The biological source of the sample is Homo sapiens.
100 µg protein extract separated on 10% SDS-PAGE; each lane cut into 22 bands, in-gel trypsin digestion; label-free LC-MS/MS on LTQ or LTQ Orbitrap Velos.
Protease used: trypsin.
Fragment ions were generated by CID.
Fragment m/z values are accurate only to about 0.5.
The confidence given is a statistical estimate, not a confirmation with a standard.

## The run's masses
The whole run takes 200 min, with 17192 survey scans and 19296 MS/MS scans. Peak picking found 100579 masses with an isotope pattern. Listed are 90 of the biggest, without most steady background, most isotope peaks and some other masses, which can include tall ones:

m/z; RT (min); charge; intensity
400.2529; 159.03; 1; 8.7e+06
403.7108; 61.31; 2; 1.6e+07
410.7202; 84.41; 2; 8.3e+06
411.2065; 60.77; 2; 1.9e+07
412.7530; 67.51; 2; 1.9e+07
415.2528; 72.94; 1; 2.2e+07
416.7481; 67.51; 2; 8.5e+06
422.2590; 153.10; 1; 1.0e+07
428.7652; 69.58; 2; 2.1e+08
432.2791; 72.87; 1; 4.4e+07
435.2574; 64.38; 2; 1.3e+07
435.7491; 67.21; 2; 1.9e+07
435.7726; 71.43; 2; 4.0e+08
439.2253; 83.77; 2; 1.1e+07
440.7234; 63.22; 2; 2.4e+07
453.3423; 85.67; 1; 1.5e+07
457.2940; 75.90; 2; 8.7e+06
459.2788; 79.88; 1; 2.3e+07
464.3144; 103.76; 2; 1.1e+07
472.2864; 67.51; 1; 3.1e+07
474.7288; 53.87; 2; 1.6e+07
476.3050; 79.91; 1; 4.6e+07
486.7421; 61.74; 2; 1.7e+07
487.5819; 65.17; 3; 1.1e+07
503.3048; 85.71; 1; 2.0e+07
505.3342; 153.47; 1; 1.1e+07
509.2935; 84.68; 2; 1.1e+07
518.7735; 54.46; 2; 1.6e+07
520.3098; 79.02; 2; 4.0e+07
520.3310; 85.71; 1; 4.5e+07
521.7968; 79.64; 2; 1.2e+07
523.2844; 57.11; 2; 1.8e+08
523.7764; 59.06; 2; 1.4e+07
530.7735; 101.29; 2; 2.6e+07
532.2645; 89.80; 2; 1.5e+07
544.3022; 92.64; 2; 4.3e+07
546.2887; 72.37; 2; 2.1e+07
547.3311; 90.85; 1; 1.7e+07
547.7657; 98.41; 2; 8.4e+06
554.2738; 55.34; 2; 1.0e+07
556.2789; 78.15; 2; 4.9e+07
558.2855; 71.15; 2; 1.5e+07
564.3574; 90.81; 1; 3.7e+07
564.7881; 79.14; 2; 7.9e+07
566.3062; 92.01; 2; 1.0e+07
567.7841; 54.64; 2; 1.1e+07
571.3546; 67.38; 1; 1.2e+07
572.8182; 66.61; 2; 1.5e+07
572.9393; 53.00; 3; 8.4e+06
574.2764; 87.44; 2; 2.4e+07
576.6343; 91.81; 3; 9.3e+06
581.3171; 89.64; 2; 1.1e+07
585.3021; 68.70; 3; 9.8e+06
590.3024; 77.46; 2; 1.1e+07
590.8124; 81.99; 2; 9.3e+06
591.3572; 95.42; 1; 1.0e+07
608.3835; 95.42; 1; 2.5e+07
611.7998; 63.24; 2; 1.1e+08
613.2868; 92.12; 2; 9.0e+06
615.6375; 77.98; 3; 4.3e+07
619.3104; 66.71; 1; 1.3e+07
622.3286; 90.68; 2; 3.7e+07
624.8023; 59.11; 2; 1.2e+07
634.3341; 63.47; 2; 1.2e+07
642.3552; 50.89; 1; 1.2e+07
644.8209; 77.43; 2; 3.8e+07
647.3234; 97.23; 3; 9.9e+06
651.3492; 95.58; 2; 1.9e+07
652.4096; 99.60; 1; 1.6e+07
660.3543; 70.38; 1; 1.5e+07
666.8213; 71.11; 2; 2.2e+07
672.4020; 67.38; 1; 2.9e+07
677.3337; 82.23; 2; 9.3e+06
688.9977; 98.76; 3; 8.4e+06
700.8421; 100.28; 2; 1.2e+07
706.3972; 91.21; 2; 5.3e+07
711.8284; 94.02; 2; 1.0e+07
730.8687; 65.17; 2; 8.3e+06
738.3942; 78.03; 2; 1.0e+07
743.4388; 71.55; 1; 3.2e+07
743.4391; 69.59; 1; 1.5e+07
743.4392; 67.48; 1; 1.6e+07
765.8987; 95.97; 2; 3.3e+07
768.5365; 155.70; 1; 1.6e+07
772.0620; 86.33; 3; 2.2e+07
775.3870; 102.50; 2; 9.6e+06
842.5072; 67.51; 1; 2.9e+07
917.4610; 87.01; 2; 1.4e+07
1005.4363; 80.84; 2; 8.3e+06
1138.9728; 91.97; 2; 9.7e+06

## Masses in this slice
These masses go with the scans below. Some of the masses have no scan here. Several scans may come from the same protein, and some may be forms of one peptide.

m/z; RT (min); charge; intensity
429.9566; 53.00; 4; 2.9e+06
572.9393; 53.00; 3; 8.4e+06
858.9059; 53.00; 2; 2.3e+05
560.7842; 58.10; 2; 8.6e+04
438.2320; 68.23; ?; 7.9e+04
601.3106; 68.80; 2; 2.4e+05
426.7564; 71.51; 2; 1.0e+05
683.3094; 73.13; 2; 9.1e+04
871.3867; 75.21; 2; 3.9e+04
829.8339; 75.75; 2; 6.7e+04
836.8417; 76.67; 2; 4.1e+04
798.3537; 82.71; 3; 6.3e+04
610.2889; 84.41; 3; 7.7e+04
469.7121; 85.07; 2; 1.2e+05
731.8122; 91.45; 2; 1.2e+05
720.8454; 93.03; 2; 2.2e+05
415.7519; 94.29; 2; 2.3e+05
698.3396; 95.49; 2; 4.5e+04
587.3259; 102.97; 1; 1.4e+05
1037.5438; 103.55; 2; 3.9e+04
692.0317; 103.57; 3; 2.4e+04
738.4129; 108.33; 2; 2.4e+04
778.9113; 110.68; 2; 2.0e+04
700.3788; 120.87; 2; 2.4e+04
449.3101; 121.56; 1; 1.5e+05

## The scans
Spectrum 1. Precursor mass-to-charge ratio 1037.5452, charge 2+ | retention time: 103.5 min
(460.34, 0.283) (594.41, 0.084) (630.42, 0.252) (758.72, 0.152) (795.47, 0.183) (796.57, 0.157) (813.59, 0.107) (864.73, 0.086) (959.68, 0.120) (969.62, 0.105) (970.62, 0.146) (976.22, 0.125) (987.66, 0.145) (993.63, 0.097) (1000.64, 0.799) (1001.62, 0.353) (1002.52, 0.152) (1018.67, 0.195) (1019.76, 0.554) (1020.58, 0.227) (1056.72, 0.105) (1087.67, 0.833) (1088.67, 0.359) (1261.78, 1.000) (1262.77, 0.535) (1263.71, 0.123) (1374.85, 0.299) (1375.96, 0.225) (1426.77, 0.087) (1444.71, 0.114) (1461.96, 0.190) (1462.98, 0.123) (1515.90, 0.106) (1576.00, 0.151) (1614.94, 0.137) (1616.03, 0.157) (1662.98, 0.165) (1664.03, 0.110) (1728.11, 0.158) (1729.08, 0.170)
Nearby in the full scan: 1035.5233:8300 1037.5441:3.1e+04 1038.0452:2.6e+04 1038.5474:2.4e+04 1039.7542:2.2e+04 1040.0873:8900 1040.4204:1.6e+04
Best candidate: VGLAASNSLC[+71.0371]SPSSVAVIEAK [90%]
Fragment assignments: {"y12": 1261.78, "y11": 1087.67, "y10": 1000.64, "y12 13C": 1262.77, "y11 13C": 1088.67, "y10 13C": 1001.62, "y13": 1374.85, "y4": 460.34, "y6": 630.42, "y13 13C": 1375.96, "y14": 1461.96, "b9-H2O": 795.47, "b18 13C": 1729.08, "y16": 1662.98, "b18": 1728.11, "b17 13C": 1616.03, "y15": 1576.00, "b10-NH3": 970.62, "b10": 987.66, "b17": 1614.94, "y14 13C": 1462.98, "y19 2+ or a10": 959.68, "b15": 1444.71, "y16 13C": 1664.03, "b9": 813.59, "b16": 1515.90, "b10-H2O": 969.62, "b11-H2O": 1056.72, "b15-H2O": 1426.77}

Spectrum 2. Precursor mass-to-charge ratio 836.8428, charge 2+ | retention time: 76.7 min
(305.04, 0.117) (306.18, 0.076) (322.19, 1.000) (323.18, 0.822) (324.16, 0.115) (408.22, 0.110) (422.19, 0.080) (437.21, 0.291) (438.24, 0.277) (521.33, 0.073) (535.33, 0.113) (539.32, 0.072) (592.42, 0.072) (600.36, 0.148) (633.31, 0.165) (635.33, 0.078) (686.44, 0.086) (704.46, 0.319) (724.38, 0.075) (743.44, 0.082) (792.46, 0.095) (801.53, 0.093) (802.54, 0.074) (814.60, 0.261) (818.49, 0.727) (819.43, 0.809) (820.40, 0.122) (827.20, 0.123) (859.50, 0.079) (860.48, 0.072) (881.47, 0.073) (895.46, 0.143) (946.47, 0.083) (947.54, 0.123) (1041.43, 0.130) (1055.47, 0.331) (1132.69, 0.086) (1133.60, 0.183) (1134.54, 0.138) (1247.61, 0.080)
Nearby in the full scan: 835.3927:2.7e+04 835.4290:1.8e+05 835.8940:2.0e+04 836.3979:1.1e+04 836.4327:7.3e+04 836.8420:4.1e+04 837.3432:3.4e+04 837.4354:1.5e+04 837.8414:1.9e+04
Best candidate: EC[+57.0215]TNLC[+71.0371]C[+57.0215]EALTC[+57.0215]K [40%]; other [60%]
Fragment assignments: {"y8": 1055.47, "b5-H2O": 600.36, "y3": 408.22, "b6": 792.46, "b10-H2O": 1247.61, "y7": 881.47, "y4": 521.33, "y5": 592.42}

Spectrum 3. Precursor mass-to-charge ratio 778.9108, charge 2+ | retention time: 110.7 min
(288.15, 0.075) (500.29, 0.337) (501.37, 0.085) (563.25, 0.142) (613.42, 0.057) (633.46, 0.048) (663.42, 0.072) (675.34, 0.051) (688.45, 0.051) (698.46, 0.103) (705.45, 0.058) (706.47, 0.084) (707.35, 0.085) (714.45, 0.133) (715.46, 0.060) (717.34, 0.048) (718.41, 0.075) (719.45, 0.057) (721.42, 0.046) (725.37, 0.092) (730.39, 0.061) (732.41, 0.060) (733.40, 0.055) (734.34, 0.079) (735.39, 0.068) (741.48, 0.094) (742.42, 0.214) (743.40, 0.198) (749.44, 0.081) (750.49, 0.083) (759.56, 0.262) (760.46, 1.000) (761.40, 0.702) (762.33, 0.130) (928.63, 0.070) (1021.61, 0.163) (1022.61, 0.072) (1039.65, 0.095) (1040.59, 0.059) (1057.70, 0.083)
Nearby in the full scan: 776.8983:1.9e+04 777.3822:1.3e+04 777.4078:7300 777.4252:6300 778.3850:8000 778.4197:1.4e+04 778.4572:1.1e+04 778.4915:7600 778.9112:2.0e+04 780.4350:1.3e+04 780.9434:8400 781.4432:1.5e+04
Best candidate: EQELETITIPDLR [90%]
Fragment assignments: {"y4 or b4": 500.29, "y6": 714.45, "b9-H2O or y9-H2O": 1039.65, "y9 or b9": 1057.70, "y2": 288.15, "y8": 928.63, "b6": 730.39, "y6 13C": 715.46, "y12-H2O 2+": 705.45, "y5": 613.42}

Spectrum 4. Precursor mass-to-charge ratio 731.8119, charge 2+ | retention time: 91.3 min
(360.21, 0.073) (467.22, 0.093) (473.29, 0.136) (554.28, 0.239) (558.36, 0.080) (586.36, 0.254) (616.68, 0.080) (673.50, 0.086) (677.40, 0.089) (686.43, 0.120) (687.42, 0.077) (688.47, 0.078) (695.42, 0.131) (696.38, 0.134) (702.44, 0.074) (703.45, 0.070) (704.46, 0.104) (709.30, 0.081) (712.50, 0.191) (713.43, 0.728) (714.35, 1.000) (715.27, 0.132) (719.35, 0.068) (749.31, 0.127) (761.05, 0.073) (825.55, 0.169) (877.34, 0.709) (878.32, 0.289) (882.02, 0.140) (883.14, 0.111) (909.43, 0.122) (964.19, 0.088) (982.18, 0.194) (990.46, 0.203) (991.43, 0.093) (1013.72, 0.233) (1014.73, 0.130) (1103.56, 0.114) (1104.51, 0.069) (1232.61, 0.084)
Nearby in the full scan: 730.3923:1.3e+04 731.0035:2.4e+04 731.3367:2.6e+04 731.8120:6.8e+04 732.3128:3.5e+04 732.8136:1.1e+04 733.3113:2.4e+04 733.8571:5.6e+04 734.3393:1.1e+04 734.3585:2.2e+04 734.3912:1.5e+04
Best candidate: VMELLYC[+57.0215]SC[+57.0215]C[+57.0215]K [99%]
Fragment assignments: {"y5": 714.35, "y6": 877.34, "y6 13C": 878.32, "b5": 586.36, "y4": 554.28, "y7": 990.46, "b4": 473.29, "y5 13C": 715.27, "b6": 749.31, "b7": 909.43, "y8": 1103.56, "y3": 467.22, "y7 13C": 991.43, "y10-H2O 2+": 673.50, "y9": 1232.61, "a5": 558.36, "b3": 360.21, "y8 13C": 1104.51}

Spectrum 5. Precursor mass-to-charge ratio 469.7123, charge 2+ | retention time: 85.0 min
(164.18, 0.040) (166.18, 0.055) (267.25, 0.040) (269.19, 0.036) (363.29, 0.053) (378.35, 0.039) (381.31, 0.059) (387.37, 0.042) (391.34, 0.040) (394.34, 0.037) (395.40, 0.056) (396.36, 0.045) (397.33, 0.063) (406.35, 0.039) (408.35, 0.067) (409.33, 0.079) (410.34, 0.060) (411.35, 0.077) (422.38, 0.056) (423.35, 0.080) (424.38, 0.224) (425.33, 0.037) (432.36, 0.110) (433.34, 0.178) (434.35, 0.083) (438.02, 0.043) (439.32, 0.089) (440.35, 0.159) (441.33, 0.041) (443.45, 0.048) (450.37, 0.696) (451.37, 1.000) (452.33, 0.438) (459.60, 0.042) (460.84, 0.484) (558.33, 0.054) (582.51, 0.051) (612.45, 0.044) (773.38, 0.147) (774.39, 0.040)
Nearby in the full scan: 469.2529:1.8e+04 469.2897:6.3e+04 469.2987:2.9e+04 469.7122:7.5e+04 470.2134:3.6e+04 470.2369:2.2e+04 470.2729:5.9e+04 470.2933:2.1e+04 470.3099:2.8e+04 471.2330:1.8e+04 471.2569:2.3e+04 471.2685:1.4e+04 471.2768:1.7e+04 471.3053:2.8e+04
Best candidate: MHAAFGGTF [98%]
Fragment assignments: {"p-H2O 2+": 460.84, "b8": 773.38, "b4": 411.35, "y4": 381.31, "y1": 166.18, "b5": 558.33, "y4-H2O": 363.29, "b8 13C": 774.39, "y2": 267.25, "b2": 269.19}

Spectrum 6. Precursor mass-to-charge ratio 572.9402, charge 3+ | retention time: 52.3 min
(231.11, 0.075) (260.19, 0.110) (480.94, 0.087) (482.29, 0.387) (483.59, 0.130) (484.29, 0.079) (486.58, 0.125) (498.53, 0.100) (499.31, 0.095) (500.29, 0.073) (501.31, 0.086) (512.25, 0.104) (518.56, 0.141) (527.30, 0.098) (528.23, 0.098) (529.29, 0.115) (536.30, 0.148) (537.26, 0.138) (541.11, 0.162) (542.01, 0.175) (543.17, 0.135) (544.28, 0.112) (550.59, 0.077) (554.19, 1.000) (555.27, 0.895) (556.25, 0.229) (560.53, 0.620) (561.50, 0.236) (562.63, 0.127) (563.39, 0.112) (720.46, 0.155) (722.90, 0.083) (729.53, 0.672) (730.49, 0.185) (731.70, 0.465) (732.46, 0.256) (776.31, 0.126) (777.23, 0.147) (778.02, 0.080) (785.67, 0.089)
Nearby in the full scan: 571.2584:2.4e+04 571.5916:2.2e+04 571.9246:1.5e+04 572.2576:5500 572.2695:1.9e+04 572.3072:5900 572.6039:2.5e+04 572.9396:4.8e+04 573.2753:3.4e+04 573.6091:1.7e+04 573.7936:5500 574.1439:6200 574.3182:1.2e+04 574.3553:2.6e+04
Best candidate: YSQKEDRYEEEIK [85%]; other [15%]
Fragment assignments: {"b11 2+": 729.53, "b11-H2O 2+": 720.46, "y2": 260.19, "y4-NH3": 501.31}

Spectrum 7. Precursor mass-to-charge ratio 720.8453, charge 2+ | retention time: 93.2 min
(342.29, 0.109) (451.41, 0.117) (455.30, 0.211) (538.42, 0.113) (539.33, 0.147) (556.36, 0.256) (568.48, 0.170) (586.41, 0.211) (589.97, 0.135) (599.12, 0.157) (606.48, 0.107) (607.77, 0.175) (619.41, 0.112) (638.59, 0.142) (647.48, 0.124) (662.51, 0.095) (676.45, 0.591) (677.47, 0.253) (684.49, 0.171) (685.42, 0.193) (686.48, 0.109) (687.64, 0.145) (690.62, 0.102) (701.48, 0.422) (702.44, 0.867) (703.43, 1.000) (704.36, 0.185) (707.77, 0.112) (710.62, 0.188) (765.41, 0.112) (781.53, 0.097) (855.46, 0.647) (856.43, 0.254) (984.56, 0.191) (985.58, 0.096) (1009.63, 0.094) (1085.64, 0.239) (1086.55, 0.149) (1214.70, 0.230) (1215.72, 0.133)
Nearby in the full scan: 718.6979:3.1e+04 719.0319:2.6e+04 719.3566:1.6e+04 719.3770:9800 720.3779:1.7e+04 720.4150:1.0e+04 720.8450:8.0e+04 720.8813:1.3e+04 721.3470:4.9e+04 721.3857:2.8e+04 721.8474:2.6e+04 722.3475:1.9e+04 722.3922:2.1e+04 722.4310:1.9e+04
Best candidate: VDEFVGM[+15.9949]LDMLR [50%]; other [50%]
Fragment assignments: {"y5 or b6": 647.48}

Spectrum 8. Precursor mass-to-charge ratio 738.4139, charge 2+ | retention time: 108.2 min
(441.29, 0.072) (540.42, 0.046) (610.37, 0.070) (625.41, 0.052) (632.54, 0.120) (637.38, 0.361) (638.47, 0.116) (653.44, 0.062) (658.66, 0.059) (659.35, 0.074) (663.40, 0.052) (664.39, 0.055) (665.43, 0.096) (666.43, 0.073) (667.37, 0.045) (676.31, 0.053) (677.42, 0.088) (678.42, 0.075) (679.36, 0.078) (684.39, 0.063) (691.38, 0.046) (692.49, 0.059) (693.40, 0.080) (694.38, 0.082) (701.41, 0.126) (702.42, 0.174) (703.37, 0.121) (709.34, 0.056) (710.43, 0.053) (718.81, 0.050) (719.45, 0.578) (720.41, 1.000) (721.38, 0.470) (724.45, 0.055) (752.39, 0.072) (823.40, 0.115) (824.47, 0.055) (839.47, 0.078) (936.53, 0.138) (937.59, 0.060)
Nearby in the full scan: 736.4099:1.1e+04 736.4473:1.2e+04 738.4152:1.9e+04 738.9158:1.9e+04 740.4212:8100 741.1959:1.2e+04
Best candidate: VLVEVLADPLDHR [99%]
Fragment assignments: {"y5": 637.38, "y8 or b9": 936.53, "y11 2+": 632.54, "y5 13C": 638.47, "y7": 823.40, "b8": 839.47, "b4": 441.29, "y6": 752.39, "b6": 653.44, "y7 13C": 824.47, "b7": 724.45, "a6": 625.41}

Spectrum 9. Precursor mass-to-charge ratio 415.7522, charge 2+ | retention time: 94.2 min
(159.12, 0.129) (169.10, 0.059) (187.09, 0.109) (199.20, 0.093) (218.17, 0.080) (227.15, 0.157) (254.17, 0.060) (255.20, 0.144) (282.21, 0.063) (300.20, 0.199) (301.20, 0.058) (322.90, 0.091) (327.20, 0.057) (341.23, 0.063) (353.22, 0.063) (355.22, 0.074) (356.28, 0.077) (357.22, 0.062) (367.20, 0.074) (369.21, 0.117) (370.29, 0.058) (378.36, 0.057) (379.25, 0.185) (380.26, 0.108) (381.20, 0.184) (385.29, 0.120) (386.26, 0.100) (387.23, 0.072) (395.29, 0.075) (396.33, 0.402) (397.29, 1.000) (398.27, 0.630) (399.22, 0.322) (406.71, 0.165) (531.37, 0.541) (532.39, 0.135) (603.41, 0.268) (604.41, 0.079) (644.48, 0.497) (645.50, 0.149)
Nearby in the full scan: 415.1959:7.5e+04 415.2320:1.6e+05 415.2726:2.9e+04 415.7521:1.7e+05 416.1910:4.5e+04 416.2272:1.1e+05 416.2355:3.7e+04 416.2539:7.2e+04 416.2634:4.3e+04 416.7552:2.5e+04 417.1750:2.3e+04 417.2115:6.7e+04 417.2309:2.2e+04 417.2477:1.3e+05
Best candidate: N[+0.9840]ALLSLAK [25%]; other [75%]
Fragment assignments: {"y5": 531.37, "y6": 644.48, "b3": 300.20, "p-H2O 2+": 406.71, "y6 13C": 645.50, "y5 13C": 532.39, "a2": 159.12, "a4": 385.29, "b2": 187.09, "y6 2+": 322.90, "y2": 218.17, "b4-H2O": 395.29, "b3-H2O": 282.21, "b2-H2O": 169.10}

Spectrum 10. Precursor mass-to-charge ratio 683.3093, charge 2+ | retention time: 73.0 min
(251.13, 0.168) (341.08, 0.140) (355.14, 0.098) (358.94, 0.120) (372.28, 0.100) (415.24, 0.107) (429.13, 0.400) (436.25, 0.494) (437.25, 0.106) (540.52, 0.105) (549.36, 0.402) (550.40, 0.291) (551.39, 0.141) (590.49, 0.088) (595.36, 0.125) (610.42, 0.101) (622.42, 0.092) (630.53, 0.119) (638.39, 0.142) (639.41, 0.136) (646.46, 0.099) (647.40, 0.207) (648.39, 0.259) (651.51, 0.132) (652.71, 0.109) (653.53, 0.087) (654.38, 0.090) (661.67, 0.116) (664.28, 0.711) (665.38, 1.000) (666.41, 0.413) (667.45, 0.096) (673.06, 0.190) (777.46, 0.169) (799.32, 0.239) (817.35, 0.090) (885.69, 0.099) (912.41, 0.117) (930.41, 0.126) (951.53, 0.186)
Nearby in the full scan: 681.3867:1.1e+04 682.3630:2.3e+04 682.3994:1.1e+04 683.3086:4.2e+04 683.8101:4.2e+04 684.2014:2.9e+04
Best candidate: EGVEC[+71.0371]EVINM[+15.9949]R [90%]
Fragment assignments: {"y3": 436.25, "y4": 549.36, "y5": 648.39, "b7-H2O": 799.32, "y7": 951.53, "y6": 777.46, "b8": 930.41, "b8-H2O": 912.41, "b4": 415.24, "y3 13C": 437.25, "b7": 817.35, "y9 2+": 590.49}

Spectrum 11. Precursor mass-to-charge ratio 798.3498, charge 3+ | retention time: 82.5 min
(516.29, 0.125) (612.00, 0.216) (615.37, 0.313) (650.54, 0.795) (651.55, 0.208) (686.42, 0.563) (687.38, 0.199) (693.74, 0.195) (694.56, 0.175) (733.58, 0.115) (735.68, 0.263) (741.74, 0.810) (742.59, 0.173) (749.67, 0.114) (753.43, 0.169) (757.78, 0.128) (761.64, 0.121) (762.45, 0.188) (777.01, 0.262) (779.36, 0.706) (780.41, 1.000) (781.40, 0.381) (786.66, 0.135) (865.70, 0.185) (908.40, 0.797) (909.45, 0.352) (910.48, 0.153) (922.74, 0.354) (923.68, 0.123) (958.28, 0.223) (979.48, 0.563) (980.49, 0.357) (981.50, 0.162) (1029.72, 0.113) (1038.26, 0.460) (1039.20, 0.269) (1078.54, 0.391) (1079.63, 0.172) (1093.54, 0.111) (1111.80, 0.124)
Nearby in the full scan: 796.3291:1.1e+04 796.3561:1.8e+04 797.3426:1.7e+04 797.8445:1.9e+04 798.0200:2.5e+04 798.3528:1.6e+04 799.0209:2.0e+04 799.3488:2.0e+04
Best candidate: GLM[+15.9949]C[+57.0215]AN[+0.9840]SQQSPPLC[+57.0215]HDYELR [35%]; GLM[+15.9949]C[+57.0215]ANSQQSPPLC[+57.0215]HDYELR picked at isotope +1 [20%]; GLM[+15.9949]C[+57.0215]ANSQ[+0.9840]QSPPLC[+57.0215]HDYELR [20%]; GLM[+15.9949]C[+57.0215]ANSQQ[+0.9840]SPPLC[+57.0215]HDYELR [5%]
Fragment assignments (top candidate): {"y18 3+": 741.74, "y10 2+": 650.54, "y19 3+": 779.36, "y17 2+": 1038.26, "y15 2+": 922.74, "y11 2+": 693.74, "y14 2+": 865.70, "y12 2+": 757.78}

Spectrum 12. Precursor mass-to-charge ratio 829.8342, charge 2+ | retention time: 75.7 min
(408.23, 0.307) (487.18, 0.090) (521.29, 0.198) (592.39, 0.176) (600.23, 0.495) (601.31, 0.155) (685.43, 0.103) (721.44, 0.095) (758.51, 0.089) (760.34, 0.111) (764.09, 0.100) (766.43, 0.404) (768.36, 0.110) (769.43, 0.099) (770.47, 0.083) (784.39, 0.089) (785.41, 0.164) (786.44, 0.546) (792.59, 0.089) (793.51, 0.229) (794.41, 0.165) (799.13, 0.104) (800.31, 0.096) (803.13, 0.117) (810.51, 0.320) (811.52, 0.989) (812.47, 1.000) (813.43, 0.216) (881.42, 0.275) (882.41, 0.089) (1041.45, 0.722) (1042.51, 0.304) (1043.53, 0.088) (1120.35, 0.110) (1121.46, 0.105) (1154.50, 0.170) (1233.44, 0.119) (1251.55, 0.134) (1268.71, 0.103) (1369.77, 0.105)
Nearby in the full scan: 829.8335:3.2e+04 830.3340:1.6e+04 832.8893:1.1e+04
Best candidate: EC[+57.0215]TNLC[+57.0215]C[+57.0215]EALTC[+57.0215]K [99%]
Fragment assignments: {"y8": 1041.45, "b5-H2O": 600.23, "y3": 408.23, "y8 13C": 1042.51, "y7": 881.42, "y4": 521.29, "y5": 592.39, "y9": 1154.50, "b10": 1251.55, "b10-H2O": 1233.44, "b6-H2O": 760.34, "b9-H2O": 1120.35, "y11 2+": 685.43, "y10": 1268.71, "y6": 721.44, "b4-H2O": 487.18, "y7 13C": 882.41}

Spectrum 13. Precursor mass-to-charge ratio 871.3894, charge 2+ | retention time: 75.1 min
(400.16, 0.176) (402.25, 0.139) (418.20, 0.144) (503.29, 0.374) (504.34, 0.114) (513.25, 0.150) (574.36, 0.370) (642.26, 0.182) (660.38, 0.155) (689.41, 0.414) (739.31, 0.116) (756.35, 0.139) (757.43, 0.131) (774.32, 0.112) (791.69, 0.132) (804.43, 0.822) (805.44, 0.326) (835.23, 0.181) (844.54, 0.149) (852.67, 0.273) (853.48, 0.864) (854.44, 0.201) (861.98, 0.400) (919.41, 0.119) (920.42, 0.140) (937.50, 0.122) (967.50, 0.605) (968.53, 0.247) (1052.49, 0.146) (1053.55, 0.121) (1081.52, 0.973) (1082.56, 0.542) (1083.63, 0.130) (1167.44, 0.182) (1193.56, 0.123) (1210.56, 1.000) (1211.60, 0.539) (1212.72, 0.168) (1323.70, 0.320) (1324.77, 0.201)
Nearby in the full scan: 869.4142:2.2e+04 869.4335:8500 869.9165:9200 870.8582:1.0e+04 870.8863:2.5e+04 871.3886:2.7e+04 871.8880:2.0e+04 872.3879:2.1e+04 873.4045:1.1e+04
Best candidate: MARGSVSDEEMMELR picked at isotope +1 [90%]
Fragment assignments: {"b8": 804.43, "b7": 689.41, "p-H2O 2+": 861.98, "b5": 503.29, "a6": 574.36, "b8 13C": 805.44, "y3-NH3": 400.16, "y8": 1052.49, "y7-NH3": 920.42, "b11": 1193.56, "y7": 937.50, "y8 13C": 1053.55, "y7-H2O": 919.41, "b5 13C": 504.34}

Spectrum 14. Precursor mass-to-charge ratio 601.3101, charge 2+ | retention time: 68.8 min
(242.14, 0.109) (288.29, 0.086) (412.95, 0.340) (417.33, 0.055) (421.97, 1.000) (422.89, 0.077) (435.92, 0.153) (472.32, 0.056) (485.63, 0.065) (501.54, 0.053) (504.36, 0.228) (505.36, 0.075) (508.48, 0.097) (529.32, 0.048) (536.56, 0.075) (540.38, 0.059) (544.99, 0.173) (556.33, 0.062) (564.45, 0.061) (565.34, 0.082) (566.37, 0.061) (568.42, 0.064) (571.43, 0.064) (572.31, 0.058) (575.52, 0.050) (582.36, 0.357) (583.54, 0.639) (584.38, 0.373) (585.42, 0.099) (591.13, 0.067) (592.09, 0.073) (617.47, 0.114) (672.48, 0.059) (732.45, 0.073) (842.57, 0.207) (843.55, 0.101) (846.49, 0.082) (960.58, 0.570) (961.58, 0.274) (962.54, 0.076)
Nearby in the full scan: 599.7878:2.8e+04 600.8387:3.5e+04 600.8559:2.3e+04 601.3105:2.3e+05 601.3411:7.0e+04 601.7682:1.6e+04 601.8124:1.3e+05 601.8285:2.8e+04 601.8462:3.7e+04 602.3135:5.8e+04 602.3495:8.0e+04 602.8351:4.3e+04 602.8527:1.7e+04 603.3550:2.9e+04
Best candidate: LQNNDISELR [99%]
Fragment assignments: {"y8": 960.58, "y8 13C": 961.58, "y4": 504.36, "y9 2+": 544.99, "y5": 617.47, "b2": 242.14, "y2": 288.29, "y7": 846.49, "y4 13C": 505.36, "y6": 732.45, "b5-NH3": 568.42, "y3": 417.33}

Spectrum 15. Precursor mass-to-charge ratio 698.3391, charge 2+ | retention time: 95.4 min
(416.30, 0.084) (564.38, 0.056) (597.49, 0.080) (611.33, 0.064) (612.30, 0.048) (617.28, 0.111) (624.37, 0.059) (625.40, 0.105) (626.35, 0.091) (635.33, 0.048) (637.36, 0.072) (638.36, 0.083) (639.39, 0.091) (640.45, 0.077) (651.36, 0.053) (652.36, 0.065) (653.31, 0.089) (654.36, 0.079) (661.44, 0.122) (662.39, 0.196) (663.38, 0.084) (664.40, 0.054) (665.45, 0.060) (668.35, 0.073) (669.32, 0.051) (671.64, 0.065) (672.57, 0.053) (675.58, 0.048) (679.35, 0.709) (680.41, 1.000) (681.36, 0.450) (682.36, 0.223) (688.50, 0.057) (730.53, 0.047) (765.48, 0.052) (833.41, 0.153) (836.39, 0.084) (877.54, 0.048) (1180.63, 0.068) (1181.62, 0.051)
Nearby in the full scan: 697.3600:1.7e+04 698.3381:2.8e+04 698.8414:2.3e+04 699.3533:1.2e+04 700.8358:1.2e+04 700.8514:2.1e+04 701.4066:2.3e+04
Best candidate: SQDTSFLNELNK [75%]; other [25%]
Fragment assignments: {"y5": 617.28, "a6": 638.36, "y10": 1180.63, "y10 13C": 1181.62, "y7": 877.54, "y6": 730.53}

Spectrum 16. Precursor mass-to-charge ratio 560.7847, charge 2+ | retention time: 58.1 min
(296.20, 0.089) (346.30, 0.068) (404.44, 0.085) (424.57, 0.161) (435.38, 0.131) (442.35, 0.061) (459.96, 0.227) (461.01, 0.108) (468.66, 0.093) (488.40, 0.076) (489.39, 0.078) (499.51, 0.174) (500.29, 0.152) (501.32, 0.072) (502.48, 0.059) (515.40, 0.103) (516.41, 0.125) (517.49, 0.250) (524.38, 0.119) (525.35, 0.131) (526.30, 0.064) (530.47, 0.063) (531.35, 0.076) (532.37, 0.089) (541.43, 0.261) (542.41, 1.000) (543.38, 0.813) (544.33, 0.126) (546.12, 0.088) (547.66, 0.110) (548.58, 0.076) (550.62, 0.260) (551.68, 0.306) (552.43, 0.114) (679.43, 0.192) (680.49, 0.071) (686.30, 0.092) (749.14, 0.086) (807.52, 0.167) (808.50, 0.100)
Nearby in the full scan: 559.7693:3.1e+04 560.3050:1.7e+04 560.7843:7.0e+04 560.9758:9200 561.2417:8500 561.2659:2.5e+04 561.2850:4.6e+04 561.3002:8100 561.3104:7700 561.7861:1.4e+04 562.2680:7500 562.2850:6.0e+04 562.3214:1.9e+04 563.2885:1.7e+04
Best candidate: SPEKEDFLR [99%]
Fragment assignments: {"p-H2O 2+": 551.68, "y8 2+": 517.49, "y5": 679.43, "y6": 807.52, "y3": 435.38, "y6 13C": 808.50, "b6": 686.30, "b3-H2O": 296.20, "y4-H2O": 532.37, "y6 2+": 404.44, "y5 13C": 680.49, "b4": 442.35}

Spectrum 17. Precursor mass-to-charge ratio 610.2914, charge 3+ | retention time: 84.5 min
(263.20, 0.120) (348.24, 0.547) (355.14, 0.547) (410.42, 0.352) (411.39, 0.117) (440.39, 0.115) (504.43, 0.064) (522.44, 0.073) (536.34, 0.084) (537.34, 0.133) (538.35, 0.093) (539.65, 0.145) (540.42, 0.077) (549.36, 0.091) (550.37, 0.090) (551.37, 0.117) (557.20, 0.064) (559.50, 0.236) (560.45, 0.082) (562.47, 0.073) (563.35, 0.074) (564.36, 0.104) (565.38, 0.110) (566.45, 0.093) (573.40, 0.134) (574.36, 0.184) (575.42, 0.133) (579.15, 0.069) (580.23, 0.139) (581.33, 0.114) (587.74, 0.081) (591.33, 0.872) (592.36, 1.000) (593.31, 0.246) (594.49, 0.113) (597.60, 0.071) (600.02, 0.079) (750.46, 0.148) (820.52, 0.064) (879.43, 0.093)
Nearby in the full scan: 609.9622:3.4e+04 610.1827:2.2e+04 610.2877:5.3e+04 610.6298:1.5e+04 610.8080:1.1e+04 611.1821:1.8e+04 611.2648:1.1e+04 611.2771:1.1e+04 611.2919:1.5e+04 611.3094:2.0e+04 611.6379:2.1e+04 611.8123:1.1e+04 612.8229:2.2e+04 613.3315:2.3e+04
Best candidate: AHAAVWN[+0.9840]AQEAQADFAK [70%]; AHAAVWNAQEAQ[+0.9840]ADFAK [10%]; AHAAVWNAQ[+0.9840]EAQADFAK [5%]; other [15%]
The doubt is over which residue is modified.
Fragment assignments (top candidate): {"y3-NH3": 348.24, "y7": 750.46, "y5": 551.37, "y8 2+": 440.39, "y8 or y16 2+": 879.43, "y11 2+": 597.60, "y9 2+": 504.43}

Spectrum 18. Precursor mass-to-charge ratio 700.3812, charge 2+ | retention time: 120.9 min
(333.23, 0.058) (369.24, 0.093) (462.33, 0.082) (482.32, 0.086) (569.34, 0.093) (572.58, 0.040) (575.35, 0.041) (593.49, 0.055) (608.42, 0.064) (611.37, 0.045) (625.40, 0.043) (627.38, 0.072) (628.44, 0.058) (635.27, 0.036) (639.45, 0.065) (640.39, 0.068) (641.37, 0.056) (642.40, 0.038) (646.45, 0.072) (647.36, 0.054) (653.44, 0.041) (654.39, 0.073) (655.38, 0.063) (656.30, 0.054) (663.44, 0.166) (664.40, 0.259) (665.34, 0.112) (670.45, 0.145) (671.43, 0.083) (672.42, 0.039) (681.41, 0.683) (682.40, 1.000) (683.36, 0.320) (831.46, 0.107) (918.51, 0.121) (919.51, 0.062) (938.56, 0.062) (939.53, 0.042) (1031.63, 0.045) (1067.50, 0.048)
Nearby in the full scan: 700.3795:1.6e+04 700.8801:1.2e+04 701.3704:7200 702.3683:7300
Best candidate: [+27.9949]-NLLLSGAQLEASR [40%]; other [60%]
Fragment assignments: {"y9": 918.51, "y8": 831.46, "b3": 369.24, "b5": 569.34, "b4": 482.32, "y4": 462.33, "b6-H2O": 608.42, "y9 13C": 919.51, "b9": 938.56, "y3": 333.23, "b10": 1067.50, "y10": 1031.63, "b9 13C": 939.53, "y5": 575.35}

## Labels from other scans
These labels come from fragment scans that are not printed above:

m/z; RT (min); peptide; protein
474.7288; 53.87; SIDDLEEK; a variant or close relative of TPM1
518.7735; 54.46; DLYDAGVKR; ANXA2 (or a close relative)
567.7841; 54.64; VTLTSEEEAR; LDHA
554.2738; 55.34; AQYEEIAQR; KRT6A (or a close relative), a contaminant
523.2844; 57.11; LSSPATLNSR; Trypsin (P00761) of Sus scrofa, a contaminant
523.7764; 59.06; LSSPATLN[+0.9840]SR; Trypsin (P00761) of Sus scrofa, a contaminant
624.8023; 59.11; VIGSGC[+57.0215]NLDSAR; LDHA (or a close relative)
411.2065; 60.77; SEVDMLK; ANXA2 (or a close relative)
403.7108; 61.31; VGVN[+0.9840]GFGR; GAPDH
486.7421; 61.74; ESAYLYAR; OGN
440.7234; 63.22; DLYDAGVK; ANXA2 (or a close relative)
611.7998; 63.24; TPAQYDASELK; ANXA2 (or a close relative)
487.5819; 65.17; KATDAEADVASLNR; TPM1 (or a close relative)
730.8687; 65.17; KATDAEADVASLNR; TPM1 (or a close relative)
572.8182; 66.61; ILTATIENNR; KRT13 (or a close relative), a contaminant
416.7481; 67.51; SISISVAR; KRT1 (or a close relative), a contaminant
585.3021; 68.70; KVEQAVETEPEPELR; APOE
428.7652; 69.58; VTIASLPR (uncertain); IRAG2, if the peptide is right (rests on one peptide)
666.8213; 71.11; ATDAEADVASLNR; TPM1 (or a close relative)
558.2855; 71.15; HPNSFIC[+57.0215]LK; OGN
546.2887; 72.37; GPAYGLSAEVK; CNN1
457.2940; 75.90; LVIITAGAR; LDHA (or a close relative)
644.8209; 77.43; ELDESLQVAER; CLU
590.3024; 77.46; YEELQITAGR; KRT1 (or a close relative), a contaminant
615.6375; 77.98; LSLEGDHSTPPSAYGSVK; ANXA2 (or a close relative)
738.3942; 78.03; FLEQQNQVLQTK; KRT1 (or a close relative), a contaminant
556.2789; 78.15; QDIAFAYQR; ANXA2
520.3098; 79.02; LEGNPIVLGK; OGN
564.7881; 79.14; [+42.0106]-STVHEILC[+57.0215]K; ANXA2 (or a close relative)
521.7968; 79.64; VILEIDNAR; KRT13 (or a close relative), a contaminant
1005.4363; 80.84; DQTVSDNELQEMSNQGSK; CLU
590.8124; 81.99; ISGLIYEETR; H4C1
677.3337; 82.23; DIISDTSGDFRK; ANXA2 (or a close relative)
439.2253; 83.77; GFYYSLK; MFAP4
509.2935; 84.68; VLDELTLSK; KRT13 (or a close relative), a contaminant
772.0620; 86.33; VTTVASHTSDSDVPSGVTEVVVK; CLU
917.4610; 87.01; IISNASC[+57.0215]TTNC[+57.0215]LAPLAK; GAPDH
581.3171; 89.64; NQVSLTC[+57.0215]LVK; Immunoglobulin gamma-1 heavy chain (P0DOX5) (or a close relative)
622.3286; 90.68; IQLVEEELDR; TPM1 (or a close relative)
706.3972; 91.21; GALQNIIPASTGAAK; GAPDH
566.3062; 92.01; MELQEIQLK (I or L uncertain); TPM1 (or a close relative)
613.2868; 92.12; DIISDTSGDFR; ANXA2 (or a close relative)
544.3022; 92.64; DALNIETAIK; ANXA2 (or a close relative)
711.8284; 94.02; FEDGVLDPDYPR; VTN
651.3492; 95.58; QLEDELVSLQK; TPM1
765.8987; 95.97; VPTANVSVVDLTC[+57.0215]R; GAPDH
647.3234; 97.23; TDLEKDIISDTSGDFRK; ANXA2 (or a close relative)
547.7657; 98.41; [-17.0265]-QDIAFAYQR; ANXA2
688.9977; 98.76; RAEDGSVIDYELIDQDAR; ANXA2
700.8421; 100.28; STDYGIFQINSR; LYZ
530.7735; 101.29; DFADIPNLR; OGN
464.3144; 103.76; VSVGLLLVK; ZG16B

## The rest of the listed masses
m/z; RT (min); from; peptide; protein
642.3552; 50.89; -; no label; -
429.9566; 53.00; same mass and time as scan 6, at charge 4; YSQKEDRYEEEIK; TPM1
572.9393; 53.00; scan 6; YSQKEDRYEEEIK; TPM1
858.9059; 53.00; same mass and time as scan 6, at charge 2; YSQKEDRYEEEIK; TPM1
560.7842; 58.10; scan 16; SPEKEDFLR; ADAMDEC1
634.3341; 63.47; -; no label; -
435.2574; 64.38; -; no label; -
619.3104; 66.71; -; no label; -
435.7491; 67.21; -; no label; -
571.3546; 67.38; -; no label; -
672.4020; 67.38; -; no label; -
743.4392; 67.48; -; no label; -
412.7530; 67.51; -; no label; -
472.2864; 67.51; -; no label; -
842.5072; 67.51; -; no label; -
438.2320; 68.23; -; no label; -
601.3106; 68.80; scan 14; LQNNDISELR; BGN
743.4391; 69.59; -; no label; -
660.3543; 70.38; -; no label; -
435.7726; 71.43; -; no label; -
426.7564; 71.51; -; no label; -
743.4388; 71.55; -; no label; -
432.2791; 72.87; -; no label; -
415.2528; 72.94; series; probably an ethoxylated polymer, one of a series 44.026 Da apart in neutral mass; -
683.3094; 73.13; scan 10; EGVEC[+71.0371]EVINM[+15.9949]R; PDHB
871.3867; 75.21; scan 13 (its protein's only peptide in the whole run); MARGSVSDEEMMELR picked at isotope +1; LCP1 (rests on one peptide)
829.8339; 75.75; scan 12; EC[+57.0215]TNLC[+57.0215]C[+57.0215]EALTC[+57.0215]K; ADAMDEC1
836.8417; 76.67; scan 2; EC[+57.0215]TNLC[+71.0371]C[+57.0215]EALTC[+57.0215]K (only a guess); ADAMDEC1, if the peptide is right
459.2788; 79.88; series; probably an ethoxylated polymer, one of a series 44.026 Da apart in neutral mass; -
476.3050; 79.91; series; probably an ethoxylated polymer, one of a series 44.026 Da apart in neutral mass; -
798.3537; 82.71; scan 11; GLM[+15.9949]C[+57.0215]AN[+0.9840]SQQSPPLC[+57.0215]HDYELR (modification uncertain); MUC5B
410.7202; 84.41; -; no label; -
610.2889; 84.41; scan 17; AHAAVWN[+0.9840]AQEAQADFAK (site uncertain); AIP
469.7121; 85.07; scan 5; MHAAFGGTF; PLTP
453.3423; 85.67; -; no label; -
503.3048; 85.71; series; probably an ethoxylated polymer, one of a series 44.026 Da apart in neutral mass; -
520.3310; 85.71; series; probably an ethoxylated polymer, one of a series 44.026 Da apart in neutral mass; -
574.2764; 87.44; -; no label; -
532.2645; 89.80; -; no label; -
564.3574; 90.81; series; probably an ethoxylated polymer, one of a series 44.026 Da apart in neutral mass; -
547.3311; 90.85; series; probably an ethoxylated polymer, one of a series 44.026 Da apart in neutral mass; -
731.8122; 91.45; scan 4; VMELLYC[+57.0215]SC[+57.0215]C[+57.0215]K; IL34
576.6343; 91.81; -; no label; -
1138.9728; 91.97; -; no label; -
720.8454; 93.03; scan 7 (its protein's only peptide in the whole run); VDEFVGM[+15.9949]LDMLR (only a guess); BLOC1S4, if the peptide is right (rests on one peptide)
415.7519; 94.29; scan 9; N[+0.9840]ALLSLAK (only a guess); ANXA1, if the peptide is right
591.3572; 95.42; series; probably an ethoxylated polymer, one of a series 44.026 Da apart in neutral mass; -
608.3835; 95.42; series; probably an ethoxylated polymer, one of a series 44.026 Da apart in neutral mass; -
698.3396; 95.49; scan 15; SQDTSFLNELNK (uncertain); C8A, if the peptide is right
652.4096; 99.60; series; probably an ethoxylated polymer, one of a series 44.026 Da apart in neutral mass; -
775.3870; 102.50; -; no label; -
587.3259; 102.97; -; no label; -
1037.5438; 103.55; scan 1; VGLAASNSLC[+71.0371]SPSSVAVIEAK; ADAMDEC1
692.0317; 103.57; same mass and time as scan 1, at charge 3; VGLAASNSLC[+71.0371]SPSSVAVIEAK; ADAMDEC1
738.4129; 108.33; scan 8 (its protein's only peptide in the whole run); VLVEVLADPLDHR; TREM2 (rests on one peptide)
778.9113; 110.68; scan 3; EQELETITIPDLR; PLTP
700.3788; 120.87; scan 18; [+27.9949]-NLLLSGAQLEASR (only a guess); SFXN3, if the peptide is right
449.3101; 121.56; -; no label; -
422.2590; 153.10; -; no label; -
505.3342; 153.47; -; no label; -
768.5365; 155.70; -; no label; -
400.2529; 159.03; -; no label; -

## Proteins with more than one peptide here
- Scans 1, 12 and 16: 3 peptides of ADAM DEC1 (ADAMDEC1, O15204). These scans cover residues 207-215, 319-339 and 441-453 of its 470 residues. Scan 2 may belong here too.
- Scans 3 and 5: 2 peptides of Phospholipid transfer protein (PLTP, P55058). These scans cover residues 43-55 and 153-161 of its 493 residues.